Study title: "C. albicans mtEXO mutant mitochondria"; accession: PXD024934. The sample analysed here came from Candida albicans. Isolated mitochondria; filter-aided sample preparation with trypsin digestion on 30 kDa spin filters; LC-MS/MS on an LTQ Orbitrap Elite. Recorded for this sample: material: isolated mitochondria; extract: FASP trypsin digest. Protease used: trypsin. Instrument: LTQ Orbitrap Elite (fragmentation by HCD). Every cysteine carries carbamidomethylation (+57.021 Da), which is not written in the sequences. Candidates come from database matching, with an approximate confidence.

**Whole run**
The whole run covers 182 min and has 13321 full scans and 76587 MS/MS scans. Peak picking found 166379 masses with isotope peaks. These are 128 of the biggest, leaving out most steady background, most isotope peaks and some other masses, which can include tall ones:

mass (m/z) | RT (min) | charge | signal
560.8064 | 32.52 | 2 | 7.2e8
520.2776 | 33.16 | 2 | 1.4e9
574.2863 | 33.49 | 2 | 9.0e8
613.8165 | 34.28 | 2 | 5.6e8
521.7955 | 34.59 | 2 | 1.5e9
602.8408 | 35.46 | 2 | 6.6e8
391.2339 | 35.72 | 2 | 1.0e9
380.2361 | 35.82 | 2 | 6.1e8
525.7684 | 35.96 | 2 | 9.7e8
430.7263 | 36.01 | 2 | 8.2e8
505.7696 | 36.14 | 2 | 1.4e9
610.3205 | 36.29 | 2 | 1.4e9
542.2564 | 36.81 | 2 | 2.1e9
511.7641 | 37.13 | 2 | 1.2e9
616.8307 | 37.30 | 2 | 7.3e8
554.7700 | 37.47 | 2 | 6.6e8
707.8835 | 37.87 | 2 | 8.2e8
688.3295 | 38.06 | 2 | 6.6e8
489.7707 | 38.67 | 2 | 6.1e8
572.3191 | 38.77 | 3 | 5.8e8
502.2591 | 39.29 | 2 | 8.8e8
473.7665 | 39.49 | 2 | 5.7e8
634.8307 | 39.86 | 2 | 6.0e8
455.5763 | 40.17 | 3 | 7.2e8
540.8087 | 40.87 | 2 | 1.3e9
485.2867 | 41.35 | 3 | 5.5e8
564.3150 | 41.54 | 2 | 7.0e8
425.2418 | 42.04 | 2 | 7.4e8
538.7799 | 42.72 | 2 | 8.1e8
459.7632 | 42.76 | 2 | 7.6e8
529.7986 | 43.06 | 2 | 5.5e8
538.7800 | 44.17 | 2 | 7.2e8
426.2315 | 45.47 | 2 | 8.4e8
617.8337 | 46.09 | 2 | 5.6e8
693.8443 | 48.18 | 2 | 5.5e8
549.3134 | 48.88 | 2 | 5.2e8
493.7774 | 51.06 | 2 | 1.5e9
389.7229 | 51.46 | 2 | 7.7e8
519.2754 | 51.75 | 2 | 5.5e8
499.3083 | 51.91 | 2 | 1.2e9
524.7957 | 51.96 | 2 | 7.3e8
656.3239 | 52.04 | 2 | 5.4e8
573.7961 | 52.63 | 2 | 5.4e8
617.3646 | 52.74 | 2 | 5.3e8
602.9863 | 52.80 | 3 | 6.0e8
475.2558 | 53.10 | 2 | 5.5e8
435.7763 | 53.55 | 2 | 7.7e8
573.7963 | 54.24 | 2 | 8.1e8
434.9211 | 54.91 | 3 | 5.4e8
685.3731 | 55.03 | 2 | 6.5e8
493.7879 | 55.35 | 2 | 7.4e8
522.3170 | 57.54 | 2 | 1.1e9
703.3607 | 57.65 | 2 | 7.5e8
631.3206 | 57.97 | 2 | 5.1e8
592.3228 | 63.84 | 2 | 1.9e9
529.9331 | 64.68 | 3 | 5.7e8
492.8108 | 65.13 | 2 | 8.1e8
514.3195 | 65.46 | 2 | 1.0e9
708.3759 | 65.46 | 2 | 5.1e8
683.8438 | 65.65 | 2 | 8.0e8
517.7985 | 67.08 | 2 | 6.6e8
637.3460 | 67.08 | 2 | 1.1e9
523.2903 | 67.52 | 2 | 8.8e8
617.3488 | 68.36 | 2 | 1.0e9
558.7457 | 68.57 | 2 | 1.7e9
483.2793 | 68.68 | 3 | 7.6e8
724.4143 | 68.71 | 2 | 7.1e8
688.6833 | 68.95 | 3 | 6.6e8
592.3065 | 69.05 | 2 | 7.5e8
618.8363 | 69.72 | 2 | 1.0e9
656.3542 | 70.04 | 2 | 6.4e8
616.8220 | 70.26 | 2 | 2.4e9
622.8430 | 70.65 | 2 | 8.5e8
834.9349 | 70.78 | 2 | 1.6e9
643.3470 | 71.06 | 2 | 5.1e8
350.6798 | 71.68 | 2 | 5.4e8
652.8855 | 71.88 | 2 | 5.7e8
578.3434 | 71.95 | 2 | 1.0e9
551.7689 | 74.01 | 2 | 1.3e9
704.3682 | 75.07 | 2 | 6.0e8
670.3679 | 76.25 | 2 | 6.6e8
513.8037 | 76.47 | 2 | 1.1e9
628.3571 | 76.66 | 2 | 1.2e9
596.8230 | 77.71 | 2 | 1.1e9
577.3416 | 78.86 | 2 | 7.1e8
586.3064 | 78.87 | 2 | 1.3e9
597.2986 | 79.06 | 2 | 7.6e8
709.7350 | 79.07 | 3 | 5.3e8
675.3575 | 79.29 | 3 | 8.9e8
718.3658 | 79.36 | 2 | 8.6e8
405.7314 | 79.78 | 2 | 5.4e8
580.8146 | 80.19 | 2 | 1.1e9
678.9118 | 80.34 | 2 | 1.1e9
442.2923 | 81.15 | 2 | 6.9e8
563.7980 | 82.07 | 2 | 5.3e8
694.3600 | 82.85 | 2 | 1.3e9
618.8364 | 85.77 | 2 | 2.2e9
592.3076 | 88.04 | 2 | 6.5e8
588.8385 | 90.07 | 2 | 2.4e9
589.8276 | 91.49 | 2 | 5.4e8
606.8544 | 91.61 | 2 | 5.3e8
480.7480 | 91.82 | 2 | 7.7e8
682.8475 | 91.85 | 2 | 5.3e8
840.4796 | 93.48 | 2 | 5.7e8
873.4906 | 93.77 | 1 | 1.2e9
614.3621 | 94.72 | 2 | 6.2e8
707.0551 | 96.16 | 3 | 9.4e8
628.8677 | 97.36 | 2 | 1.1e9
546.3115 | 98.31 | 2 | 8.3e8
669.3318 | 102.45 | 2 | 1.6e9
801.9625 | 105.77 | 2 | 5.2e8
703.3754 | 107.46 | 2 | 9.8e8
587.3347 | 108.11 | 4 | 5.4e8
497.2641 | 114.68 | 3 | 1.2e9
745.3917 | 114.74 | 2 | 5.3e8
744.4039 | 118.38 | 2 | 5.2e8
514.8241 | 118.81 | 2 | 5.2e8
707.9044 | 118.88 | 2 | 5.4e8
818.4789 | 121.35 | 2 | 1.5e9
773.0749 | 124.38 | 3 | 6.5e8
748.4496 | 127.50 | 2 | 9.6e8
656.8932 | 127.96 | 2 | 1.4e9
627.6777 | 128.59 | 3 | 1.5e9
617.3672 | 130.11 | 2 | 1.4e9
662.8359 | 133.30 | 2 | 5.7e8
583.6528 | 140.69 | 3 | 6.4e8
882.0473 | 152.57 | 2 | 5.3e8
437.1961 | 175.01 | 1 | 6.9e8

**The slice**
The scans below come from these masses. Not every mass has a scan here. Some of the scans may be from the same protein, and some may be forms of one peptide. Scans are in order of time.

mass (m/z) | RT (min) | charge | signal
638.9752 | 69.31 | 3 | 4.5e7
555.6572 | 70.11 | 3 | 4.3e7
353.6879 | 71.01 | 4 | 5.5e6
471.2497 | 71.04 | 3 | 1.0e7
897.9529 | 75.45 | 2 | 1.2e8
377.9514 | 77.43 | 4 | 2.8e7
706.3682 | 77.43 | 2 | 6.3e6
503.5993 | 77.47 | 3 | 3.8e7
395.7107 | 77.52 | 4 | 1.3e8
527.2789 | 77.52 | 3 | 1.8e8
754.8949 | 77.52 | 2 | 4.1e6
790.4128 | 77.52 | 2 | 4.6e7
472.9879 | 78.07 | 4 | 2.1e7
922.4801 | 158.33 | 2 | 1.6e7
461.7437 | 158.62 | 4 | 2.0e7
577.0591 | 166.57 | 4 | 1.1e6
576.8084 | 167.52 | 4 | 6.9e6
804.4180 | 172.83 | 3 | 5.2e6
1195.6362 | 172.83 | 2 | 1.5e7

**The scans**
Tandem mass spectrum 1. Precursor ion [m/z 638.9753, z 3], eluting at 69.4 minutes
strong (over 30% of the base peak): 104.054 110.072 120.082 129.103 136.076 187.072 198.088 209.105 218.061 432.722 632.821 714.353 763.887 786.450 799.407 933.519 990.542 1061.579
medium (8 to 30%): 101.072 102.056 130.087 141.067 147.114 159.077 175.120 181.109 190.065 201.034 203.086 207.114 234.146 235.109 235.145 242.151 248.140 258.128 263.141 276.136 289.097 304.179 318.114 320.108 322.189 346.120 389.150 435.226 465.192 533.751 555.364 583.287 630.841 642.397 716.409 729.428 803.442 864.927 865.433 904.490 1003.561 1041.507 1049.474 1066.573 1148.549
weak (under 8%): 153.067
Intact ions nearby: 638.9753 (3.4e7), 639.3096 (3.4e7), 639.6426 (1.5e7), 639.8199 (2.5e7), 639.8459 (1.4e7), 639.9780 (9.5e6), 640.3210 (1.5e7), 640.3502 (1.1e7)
Sequences that fit:
#1 GEMAVYVVSDGSERPYR - firm
Protein: Nuc2p (NUC2, Q5AH07)
Peak annotations: 175.120 (y1), 432.722 (y7++), 533.751 (y9++), 583.287 (y10++), 632.821 (y11++), 714.353 (y12++), 763.887 (y13++), 799.407 (y14++), 864.927 (y15++), 187.072 (b2), 318.114 (b3), 389.150 (b4), 1049.474 (y9-NH3), 1148.549 (y10-NH3), 159.077 (a2), 102.056 (E immonium), 104.054 (M immonium), 136.076 (Y immonium), 865.433 (y15++ iso1)
Further peaks fit a co-eluting peptide: GCAGFGSSPLAVR (2+), giving 218.061 (b2), 289.097 (b3), 346.120 (b4), 555.364 (y5), 642.397 (y6), 729.428 (y7), 786.450 (y8), 933.519 (y9), 990.542 (y10), 1061.579 (y11)

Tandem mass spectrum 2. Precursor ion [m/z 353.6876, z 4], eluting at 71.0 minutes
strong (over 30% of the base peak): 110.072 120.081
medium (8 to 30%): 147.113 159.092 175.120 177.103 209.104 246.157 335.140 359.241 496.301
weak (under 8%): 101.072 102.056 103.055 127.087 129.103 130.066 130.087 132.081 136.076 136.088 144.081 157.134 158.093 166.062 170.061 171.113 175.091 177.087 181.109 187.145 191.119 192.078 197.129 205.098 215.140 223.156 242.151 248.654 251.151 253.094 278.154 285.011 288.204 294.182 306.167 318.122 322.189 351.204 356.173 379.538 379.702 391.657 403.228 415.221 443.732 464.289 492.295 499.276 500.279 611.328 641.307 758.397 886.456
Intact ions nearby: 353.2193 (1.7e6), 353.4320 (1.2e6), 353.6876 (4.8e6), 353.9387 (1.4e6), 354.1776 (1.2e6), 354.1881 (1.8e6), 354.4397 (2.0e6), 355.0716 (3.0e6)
Sequences that fit:
#1 GFAHLGAFDHIAR - firm
Protein: Nuc2p (NUC2, Q5AH07)
Peak annotations: 175.120 (y1), 246.157 (y2), 359.241 (y3), 496.301 (y4), 248.654 (y4++), 611.328 (y5), 306.167 (y5++), 758.397 (y6), 379.702 (y6++), 415.221 (y7++), 886.456 (y8), 443.732 (y8++), 500.279 (y9++), 379.538 (y10+++), 205.098 (b2), 158.093 (y1-NH3), 177.103 (a2), 171.113 (LG internal), 181.109 (AH-CO internal), 209.104 (AH internal), 223.156 (HL-CO internal), 242.151 (LGA internal), 251.151 (HL internal), 253.094 (DH internal), 322.189 (AHL internal), 356.173 (FAH internal), 110.072 (H immonium), 120.081 (F immonium)

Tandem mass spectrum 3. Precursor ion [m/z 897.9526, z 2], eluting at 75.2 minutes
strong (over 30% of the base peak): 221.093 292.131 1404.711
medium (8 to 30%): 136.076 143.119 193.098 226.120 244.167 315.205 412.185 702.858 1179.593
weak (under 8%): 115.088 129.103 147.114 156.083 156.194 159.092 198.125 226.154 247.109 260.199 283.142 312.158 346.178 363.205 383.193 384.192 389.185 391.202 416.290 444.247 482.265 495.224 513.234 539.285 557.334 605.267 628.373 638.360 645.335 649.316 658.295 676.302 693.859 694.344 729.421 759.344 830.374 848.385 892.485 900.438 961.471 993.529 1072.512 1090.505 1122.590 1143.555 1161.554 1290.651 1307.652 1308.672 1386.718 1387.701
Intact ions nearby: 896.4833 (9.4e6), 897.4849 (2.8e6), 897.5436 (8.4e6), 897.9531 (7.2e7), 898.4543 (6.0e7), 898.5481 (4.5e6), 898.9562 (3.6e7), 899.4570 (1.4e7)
Sequences that fit:
#1 GYAVPQGETYTAIEAPK - firm
Protein: Nuc2p (NUC2, Q5AH07)
Peak annotations: 147.114 (y1), 244.167 (y2), 315.205 (y3), 444.247 (y4), 557.334 (y5), 628.373 (y6), 729.421 (y7), 892.485 (y8), 993.529 (y9), 1122.590 (y10), 1179.593 (y11), 1307.652 (y12), 1404.711 (y13), 702.858 (y13++), 221.093 (b2), 292.131 (b3), 391.202 (b4), 129.103 (y1-H2O), 226.154 (y2-H2O), 645.335 (y12-H2O++), 1386.718 (y13-H2O), 1387.701 (y13-NH3), 693.859 (y13-H2O++), 694.344 (y13-NH3++), 193.098 (a2), 363.205 (a4), 198.125 (PQ-CO internal), 226.120 (PQ internal), 283.142 (PQG internal), 412.185 (PQGE internal), 513.234 (PQGET internal), 676.302 (PQGETY internal), 136.076 (Y immonium)

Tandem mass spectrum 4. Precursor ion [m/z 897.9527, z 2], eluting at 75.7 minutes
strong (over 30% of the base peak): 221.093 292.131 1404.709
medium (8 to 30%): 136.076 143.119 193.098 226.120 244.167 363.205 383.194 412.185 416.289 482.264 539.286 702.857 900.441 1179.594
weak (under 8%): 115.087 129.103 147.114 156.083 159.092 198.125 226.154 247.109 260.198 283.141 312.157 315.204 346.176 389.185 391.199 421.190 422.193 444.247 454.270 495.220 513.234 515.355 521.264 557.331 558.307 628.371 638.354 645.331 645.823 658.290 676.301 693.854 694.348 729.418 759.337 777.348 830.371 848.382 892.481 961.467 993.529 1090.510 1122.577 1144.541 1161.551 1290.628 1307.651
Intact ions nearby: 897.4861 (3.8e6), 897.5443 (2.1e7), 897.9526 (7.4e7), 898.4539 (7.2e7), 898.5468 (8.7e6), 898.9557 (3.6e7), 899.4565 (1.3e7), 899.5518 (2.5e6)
Same precursor as scan 3. Shared peaks include scan 3's y7, y8, y9, y10, y11, y12, y13 and y13++.
Sequences that fit:
#1 GYAVPQGETYTAIEAPK - firm
Protein: Nuc2p (NUC2, Q5AH07)
Peak annotations: 147.114 (y1), 244.167 (y2), 315.204 (y3), 444.247 (y4), 557.331 (y5), 628.371 (y6), 729.418 (y7), 892.481 (y8), 993.529 (y9), 1122.577 (y10), 1179.594 (y11), 1307.651 (y12), 1404.709 (y13), 702.857 (y13++), 221.093 (b2), 292.131 (b3), 391.199 (b4), 129.103 (y1-H2O), 226.154 (y2-H2O), 1290.628 (y12-NH3), 645.331 (y12-H2O++), 645.823 (y12-NH3++), 693.854 (y13-H2O++), 694.348 (y13-NH3++), 193.098 (a2), 363.205 (a4), 198.125 (PQ-CO internal), 226.120 (PQ internal), 283.141 (PQG internal), 412.185 (PQGE internal), 513.234 (PQGET internal), 676.301 (PQGETY internal), 136.076 (Y immonium)

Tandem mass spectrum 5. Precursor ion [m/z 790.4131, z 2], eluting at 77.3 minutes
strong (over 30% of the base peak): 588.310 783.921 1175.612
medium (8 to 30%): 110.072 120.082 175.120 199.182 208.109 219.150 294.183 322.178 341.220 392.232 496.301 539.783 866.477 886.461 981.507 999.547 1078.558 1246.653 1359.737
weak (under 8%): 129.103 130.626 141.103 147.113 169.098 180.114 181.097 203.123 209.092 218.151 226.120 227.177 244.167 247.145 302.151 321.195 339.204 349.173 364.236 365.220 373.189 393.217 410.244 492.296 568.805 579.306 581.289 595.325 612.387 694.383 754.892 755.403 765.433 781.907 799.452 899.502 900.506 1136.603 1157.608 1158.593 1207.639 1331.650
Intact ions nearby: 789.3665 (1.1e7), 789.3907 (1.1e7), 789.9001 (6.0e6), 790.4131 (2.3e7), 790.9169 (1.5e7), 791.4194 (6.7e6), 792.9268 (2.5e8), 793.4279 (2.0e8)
Relative to scan 2, this peptide measures about 168.09 Da heavier. Recurring here: scan 2's y1, y4 and y8. Shifted by that mass: that scan's b2 to 373.189 (b4 here).
Sequences that fit:
#1 APGFAHLGAFDHIAR - firm
Protein: Nuc2p (NUC2, Q5AH07)
Peak annotations: 175.120 (y1), 496.301 (y4), 886.461 (y8), 999.547 (y9), 1136.603 (y10), 568.805 (y10++), 1207.639 (y11), 754.892 (y14++), 169.098 (b2), 226.120 (b3), 373.189 (b4), 581.289 (b6), 208.109 (b3-H2O), 141.103 (a2), 781.907 (p-NH3++), 302.151 (PGF internal), 110.072 (H immonium), 120.082 (F immonium)

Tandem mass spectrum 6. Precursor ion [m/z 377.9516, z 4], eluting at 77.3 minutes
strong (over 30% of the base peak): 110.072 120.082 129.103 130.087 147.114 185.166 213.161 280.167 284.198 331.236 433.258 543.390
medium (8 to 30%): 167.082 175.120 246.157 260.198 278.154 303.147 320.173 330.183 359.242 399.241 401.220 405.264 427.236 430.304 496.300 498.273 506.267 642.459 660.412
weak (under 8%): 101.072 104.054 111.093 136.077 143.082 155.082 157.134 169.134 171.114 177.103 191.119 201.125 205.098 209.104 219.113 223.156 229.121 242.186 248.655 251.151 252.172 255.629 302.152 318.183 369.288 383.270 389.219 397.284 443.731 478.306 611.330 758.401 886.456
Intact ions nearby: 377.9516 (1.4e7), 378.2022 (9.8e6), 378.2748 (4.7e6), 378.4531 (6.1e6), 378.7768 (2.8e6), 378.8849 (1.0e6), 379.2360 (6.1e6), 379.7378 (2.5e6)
Relative to scan 5, this peptide measures about 71.03 Da lighter. The peaks in common include scan 5's y1, y4 and y8. Shifted by that mass: that scan's b3 to 155.082 (b2 here), b4 to 302.152 (b3 here).
Sequences that fit:
#1 PGFAHLGAFDHIAR - firm
Protein: Nuc2p (NUC2, Q5AH07)
Peak annotations: 175.120 (y1), 246.157 (y2), 359.242 (y3), 496.300 (y4), 248.655 (y4++), 611.330 (y5), 758.401 (y6), 886.456 (y8), 443.731 (y8++), 155.082 (b2), 302.152 (b3), 255.629 (b5++), 110.072 (H immonium), 120.082 (F immonium)

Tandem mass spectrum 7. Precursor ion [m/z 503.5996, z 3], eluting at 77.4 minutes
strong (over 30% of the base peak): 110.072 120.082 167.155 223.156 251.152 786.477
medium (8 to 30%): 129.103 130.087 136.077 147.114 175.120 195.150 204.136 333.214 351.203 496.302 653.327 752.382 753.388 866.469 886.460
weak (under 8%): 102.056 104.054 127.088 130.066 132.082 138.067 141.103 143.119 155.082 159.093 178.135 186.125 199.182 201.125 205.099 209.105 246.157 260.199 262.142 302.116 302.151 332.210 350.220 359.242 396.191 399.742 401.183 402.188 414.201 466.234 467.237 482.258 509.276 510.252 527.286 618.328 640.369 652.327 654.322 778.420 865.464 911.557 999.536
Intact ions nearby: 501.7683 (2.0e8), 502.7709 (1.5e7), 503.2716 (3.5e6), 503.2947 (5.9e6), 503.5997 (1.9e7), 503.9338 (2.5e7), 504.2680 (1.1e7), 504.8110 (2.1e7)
The same neutral mass as scan 6, in a different charge state and at about the same time. Shared peaks include that scan's b2, b3, y1, y2, y3, y4 and y8.
Sequences that fit:
#1 PGFAHLGAFDHIAR - fair
Protein: Nuc2p (NUC2, Q5AH07), if the peptide is right
Peak annotations: 175.120 (y1), 246.157 (y2), 359.242 (y3), 496.302 (y4), 886.460 (y8), 999.536 (y9), 155.082 (b2), 302.151 (b3), 510.252 (b5), 127.088 (a2), 110.072 (H immonium), 120.082 (F immonium)

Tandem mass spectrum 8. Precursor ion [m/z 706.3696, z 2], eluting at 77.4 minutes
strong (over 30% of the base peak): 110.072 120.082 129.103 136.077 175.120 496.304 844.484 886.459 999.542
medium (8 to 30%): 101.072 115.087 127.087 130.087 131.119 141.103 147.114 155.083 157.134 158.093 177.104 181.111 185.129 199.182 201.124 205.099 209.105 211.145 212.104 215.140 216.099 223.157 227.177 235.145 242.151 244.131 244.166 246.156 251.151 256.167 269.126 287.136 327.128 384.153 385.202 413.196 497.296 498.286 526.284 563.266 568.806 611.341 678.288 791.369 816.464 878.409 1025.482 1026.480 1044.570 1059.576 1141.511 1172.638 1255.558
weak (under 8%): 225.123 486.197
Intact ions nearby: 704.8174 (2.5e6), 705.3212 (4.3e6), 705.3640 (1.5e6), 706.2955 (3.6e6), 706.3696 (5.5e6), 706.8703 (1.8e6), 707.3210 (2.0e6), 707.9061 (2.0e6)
The same neutral mass as scan 2, in a different charge state, but 6 min later. Shared peaks include scan 2's b2, y1, y2, y4 and y8.
Sequences that fit:
#1 GFAHLGAFDHIAR - firm
Protein: Nuc2p (NUC2, Q5AH07)
Peak annotations: 175.120 (y1), 246.156 (y2), 496.304 (y4), 886.459 (y8), 999.542 (y9), 568.806 (y10++), 205.099 (b2), 413.196 (b4), 526.284 (b5), 158.093 (y1-NH3), 177.104 (a2), 385.202 (a4), 498.286 (a5), 242.151 (LGA internal), 110.072 (H immonium), 120.082 (F immonium)

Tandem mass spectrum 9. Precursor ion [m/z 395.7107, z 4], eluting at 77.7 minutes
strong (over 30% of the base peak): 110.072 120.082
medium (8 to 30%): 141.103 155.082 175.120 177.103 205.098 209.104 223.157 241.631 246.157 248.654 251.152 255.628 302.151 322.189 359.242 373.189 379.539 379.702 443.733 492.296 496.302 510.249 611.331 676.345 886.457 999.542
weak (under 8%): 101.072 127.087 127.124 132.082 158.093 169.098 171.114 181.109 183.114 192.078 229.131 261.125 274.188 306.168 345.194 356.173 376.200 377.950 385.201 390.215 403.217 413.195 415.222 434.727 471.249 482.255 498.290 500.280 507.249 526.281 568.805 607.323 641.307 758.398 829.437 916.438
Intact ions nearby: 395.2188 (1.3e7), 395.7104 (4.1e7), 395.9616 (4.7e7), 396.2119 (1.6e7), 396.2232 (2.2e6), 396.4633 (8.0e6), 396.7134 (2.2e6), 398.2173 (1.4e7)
Same neutral mass as scan 5, at another charge and at about the same time. The peaks in common include scan 5's b2, b4, y1, y4, y8, y9 and y10++.
Sequences that fit:
#1 APGFAHLGAFDHIAR - firm
Protein: Nuc2p (NUC2, Q5AH07)
Peak annotations: 175.120 (y1), 246.157 (y2), 359.242 (y3), 496.302 (y4), 248.654 (y4++), 611.331 (y5), 306.168 (y5++), 758.398 (y6), 379.702 (y6++), 829.437 (y7), 415.222 (y7++), 886.457 (y8), 443.733 (y8++), 999.542 (y9), 500.280 (y9++), 568.805 (y10++), 379.539 (y10+++), 403.217 (y11+++), 471.249 (y13+++), 377.950 (y14++++), 169.098 (b2), 373.189 (b4), 376.200 (b8++), 158.093 (y1-NH3), 229.131 (y2-NH3), 434.727 (y8-H2O++), 141.103 (a2), 345.194 (a4), 127.087 (PG-CO internal), 155.082 (PG internal), 171.114 (LG internal), 177.103 (GF-CO internal), 181.109 (AH-CO internal), 205.098 (GF internal), 209.104 (AH internal), 223.157 (HL-CO internal), 251.152 (HL internal), 302.151 (PGF internal), 322.189 (AHL internal), 356.173 (FAH internal), 413.195 (GFAH internal), 510.249 (PGFAH internal), 110.072 (H immonium), 120.082 (F immonium)

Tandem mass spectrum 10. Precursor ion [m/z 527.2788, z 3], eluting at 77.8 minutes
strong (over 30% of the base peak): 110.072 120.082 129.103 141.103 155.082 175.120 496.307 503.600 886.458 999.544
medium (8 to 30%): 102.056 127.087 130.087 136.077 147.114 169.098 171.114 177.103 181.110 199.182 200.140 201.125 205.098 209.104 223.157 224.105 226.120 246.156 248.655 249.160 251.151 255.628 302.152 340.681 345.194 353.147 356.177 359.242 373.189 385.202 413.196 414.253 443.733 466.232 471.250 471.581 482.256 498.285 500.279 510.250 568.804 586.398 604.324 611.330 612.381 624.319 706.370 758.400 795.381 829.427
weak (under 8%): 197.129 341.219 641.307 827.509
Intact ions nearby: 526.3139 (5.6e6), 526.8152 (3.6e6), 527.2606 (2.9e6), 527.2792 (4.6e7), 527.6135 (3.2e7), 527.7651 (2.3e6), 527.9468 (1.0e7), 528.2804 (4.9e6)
The same neutral mass as scan 9, at another charge and at about the same time. The peaks in common include scan 9's y5, y6, y8, y8++, y9, y9++, y10++ and y13+++.
Sequences that fit:
#1 APGFAHLGAFDHIAR - firm
Protein: Nuc2p (NUC2, Q5AH07)
Peak annotations: 175.120 (y1), 246.156 (y2), 359.242 (y3), 496.307 (y4), 248.655 (y4++), 611.330 (y5), 758.400 (y6), 886.458 (y8), 443.733 (y8++), 999.544 (y9), 500.279 (y9++), 568.804 (y10++), 604.324 (y11++), 706.370 (y13++), 471.250 (y13+++), 503.600 (y14+++), 169.098 (b2), 226.120 (b3), 373.189 (b4), 141.103 (a2), 345.194 (a4), 127.087 (PG-CO internal), 155.082 (PG internal), 171.114 (LG internal), 177.103 (GF-CO internal), 181.110 (AH-CO internal), 205.098 (GF internal), 209.104 (AH internal), 223.157 (HL-CO internal), 251.151 (HL internal), 302.152 (PGF internal), 356.177 (FAH internal), 413.196 (GFAH internal), 510.250 (PGFAH internal), 110.072 (H immonium), 120.082 (F immonium), 471.581 (y13+++ iso1)

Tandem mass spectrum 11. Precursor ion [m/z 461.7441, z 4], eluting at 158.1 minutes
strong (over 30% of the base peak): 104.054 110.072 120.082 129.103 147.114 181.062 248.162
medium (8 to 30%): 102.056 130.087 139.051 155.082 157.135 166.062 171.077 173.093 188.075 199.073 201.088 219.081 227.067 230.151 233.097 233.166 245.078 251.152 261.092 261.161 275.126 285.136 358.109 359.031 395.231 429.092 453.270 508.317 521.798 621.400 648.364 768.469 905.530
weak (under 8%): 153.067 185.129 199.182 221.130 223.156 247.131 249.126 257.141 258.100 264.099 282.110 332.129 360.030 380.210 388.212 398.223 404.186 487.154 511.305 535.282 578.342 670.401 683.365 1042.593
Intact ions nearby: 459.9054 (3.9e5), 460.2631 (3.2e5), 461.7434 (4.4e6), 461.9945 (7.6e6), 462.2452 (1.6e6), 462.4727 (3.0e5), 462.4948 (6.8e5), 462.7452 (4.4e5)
Sequences that fit:
#1 EDMEALIHHFLLFTK - firm
Protein: Nuc2p (NUC2, Q5AH07)
Peak annotations: 147.114 (y1), 248.162 (y2), 395.231 (y3), 508.317 (y4), 621.400 (y5), 768.469 (y6), 905.530 (y7), 453.270 (y7++), 1042.593 (y8), 521.798 (y8++), 578.342 (y9++), 670.401 (y11++), 245.078 (b2), 129.103 (y1-H2O), 130.087 (y1-NH3), 230.151 (y2-H2O), 227.067 (b2-H2O), 358.109 (b3-H2O), 487.154 (b4-H2O), 102.056 (a1), 157.135 (AL-CO internal), 173.093 (EA-CO internal), 185.129 (AL internal), 201.088 (EA internal), 221.130 (FT-CO internal), 223.156 (IH-CO internal), 233.097 (ME-CO internal), 233.166 (FL-CO internal), 247.131 (HH-CO internal), 249.126 (FT internal), 251.152 (IH internal), 257.141 (HF-CO internal), 261.092 (ME internal), 261.161 (FL internal), 275.126 (HH internal), 285.136 (HF internal), 332.129 (MEA internal), 388.212 (IHH internal), 398.223 (HFL internal), 511.305 (HFLL internal), 535.282 (IHHF internal), 104.054 (M immonium), 110.072 (H immonium), 120.082 (F immonium)

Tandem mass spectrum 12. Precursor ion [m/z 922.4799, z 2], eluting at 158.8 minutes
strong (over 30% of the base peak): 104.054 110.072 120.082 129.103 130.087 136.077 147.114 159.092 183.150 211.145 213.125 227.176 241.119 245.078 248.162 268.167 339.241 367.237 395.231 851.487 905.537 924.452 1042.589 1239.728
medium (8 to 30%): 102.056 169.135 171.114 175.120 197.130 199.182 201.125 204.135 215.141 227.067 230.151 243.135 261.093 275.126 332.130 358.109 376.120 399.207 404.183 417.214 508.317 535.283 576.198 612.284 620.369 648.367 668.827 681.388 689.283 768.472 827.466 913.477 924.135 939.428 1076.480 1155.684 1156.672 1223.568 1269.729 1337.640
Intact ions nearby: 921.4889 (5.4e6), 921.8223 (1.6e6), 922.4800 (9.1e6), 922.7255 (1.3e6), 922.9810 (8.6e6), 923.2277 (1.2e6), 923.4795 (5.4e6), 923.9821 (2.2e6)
Same neutral mass as scan 11, at another charge. Recurring here: that scan's b2, y1, y2, y3, y4, y6, y7 and y8.
Sequences that fit:
#1 EDMEALIHHFLLFTK - firm
Protein: Nuc2p (NUC2, Q5AH07)
Peak annotations: 147.114 (y1), 248.162 (y2), 395.231 (y3), 508.317 (y4), 768.472 (y6), 905.537 (y7), 1042.589 (y8), 1155.684 (y9), 245.078 (b2), 376.120 (b3), 576.198 (b5), 689.283 (b6), 939.428 (b8), 1076.480 (b9), 1223.568 (b10), 612.284 (b10++), 668.827 (b11++), 129.103 (y1-H2O), 130.087 (y1-NH3), 230.151 (y2-H2O), 227.067 (b2-H2O), 358.109 (b3-H2O), 102.056 (a1), 913.477 (p-H2O++), 199.182 (LI-CO internal), 227.176 (LI internal), 261.093 (ME internal), 275.126 (HH internal), 332.130 (MEA internal), 535.283 (IHHF internal), 104.054 (M immonium), 110.072 (H immonium), 120.082 (F immonium)

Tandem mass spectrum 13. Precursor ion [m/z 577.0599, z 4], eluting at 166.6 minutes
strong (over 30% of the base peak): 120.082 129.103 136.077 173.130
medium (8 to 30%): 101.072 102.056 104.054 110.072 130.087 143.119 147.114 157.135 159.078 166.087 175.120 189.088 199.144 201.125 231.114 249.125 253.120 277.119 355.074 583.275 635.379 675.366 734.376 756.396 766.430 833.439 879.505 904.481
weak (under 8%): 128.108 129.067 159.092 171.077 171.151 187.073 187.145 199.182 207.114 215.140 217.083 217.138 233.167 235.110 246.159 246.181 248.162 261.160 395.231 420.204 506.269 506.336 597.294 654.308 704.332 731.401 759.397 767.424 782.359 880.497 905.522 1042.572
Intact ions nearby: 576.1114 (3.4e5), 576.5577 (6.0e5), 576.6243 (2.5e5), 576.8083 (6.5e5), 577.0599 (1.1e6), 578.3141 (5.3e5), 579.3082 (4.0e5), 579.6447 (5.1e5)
Sequences that fit:
#1 SLMKEDMEALIHHFLLFTK at M+2 - good
Protein: Nuc2p (NUC2, Q5AH07)
Peak annotations: 147.114 (y1), 248.162 (y2), 395.231 (y3), 905.522 (y7), 201.125 (b2), 704.332 (b6), 129.103 (y1-H2O), 130.087 (y1-NH3), 173.130 (a2), 102.056 (E immonium), 104.054 (M immonium), 110.072 (H immonium), 120.082 (F immonium)

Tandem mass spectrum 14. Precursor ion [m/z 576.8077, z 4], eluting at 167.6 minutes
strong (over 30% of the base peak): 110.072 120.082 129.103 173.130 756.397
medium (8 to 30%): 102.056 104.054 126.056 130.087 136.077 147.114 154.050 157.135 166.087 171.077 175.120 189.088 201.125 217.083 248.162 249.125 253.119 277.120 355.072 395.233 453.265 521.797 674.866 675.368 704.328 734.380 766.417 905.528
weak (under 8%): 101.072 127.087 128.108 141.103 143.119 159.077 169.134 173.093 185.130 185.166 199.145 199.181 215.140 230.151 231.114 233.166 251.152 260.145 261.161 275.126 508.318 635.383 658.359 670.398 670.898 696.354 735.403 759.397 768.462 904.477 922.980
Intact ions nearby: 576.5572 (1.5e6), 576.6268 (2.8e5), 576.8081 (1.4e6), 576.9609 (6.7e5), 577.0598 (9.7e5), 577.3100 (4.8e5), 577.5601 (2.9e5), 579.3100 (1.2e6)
Sequences that fit:
#1 SLMKEDMEALIHHFLLFTK at M+1 - firm
Protein: Nuc2p (NUC2, Q5AH07)
Peak annotations: 147.114 (y1), 248.162 (y2), 395.233 (y3), 508.318 (y4), 768.462 (y6), 905.528 (y7), 453.265 (y7++), 521.797 (y8++), 670.398 (y11++), 201.125 (b2), 704.328 (b6), 129.103 (y1-H2O), 130.087 (y1-NH3), 230.151 (y2-H2O), 173.130 (a2), 157.135 (AL-CO internal), 185.130 (AL internal), 231.114 (FT-H2O internal), 233.166 (FL-CO internal), 249.125 (FT internal), 251.152 (IH internal), 260.145 (MK internal), 261.161 (FL internal), 275.126 (HH internal), 102.056 (E immonium), 104.054 (M immonium), 110.072 (H immonium), 120.082 (F immonium), 670.898 (y11++ iso1)

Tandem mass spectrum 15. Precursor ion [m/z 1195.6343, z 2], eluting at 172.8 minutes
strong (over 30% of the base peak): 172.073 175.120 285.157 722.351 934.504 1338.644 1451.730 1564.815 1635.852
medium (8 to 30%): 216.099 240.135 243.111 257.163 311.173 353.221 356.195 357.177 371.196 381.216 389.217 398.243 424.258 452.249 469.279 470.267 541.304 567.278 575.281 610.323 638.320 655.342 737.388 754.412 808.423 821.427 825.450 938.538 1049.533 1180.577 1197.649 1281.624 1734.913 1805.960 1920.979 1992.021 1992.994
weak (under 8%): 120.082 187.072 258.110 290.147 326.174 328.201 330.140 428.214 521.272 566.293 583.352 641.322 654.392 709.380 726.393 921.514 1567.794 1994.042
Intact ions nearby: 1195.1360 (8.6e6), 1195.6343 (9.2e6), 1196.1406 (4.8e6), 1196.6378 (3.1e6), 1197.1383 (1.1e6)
Sequences that fit:
#1 GNLLADAVAIIGTMDLVFGEVDR at M+1 - firm
Protein: Nuc2p (NUC2, Q5AH07)
Peak annotations: 175.120 (y1), 290.147 (y2), 389.217 (y3), 575.281 (y5), 722.351 (y6), 821.427 (y7), 934.504 (y8), 1049.533 (y9), 1180.577 (y10), 1281.624 (y11), 1338.644 (y12), 1451.730 (y13), 1564.815 (y14), 1635.852 (y15), 1734.913 (y16), 1805.960 (y17), 1920.979 (y18), 1992.021 (y19), 172.073 (b2), 285.157 (b3), 398.243 (b4), 469.279 (b5), 655.342 (b7), 754.412 (b8), 825.450 (b9), 938.538 (b10), 381.216 (b4-NH3), 452.249 (b5-NH3), 566.293 (b6-H2O), 567.278 (b6-NH3), 638.320 (b7-NH3), 737.388 (b8-NH3), 808.423 (b9-NH3), 921.514 (b10-NH3), 257.163 (a3), 187.072 (AD internal), 258.110 (ADA internal), 357.177 (ADAV internal), 371.196 (LADA internal), 120.082 (F immonium)

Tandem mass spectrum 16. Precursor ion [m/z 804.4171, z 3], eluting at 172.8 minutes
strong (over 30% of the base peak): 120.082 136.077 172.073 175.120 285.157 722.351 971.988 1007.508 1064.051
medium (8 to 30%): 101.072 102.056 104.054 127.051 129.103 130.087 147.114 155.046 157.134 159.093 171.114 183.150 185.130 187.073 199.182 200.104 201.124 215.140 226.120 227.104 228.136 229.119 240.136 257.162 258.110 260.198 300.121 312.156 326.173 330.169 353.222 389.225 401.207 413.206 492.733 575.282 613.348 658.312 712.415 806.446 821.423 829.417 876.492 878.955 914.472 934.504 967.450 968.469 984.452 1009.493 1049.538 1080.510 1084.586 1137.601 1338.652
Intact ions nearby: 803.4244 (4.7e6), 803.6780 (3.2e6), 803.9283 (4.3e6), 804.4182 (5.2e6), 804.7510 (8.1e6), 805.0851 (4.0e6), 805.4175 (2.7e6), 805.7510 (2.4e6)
Sequences that fit: unassigned

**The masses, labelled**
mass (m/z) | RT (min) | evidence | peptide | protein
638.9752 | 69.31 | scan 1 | GEMAVYVVSDGSERPYR | NUC2
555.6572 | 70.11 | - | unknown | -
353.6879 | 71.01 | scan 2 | GFAHLGAFDHIAR | NUC2
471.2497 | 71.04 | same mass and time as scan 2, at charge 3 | GFAHLGAFDHIAR | NUC2
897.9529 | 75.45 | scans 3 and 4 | GYAVPQGETYTAIEAPK | NUC2
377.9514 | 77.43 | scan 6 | PGFAHLGAFDHIAR | NUC2
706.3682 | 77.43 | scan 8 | GFAHLGAFDHIAR | NUC2
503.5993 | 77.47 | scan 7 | PGFAHLGAFDHIAR (uncertain) | NUC2, if the peptide is right
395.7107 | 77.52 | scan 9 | APGFAHLGAFDHIAR | NUC2
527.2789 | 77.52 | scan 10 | APGFAHLGAFDHIAR | NUC2
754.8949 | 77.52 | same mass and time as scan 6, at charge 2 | PGFAHLGAFDHIAR | NUC2
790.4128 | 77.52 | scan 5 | APGFAHLGAFDHIAR | NUC2
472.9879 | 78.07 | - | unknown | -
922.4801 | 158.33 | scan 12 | EDMEALIHHFLLFTK | NUC2
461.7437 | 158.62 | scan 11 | EDMEALIHHFLLFTK | NUC2
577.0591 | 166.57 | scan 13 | SLMKEDMEALIHHFLLFTK at M+2 | NUC2
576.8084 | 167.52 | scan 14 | SLMKEDMEALIHHFLLFTK at M+1 | NUC2
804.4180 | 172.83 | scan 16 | unknown | -
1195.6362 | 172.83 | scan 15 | GNLLADAVAIIGTMDLVFGEVDR at M+1 | NUC2

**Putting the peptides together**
- Scans 1, 2, 3, 4, 5, 6, 8, 9, 10, 11, 12, 13, 14 and 15: 8 peptides of Nuc2p (NUC2, Q5AH07). These scans cover residues 384-436 and 441-478 of its 478 residues. Scan 7 may belong here too.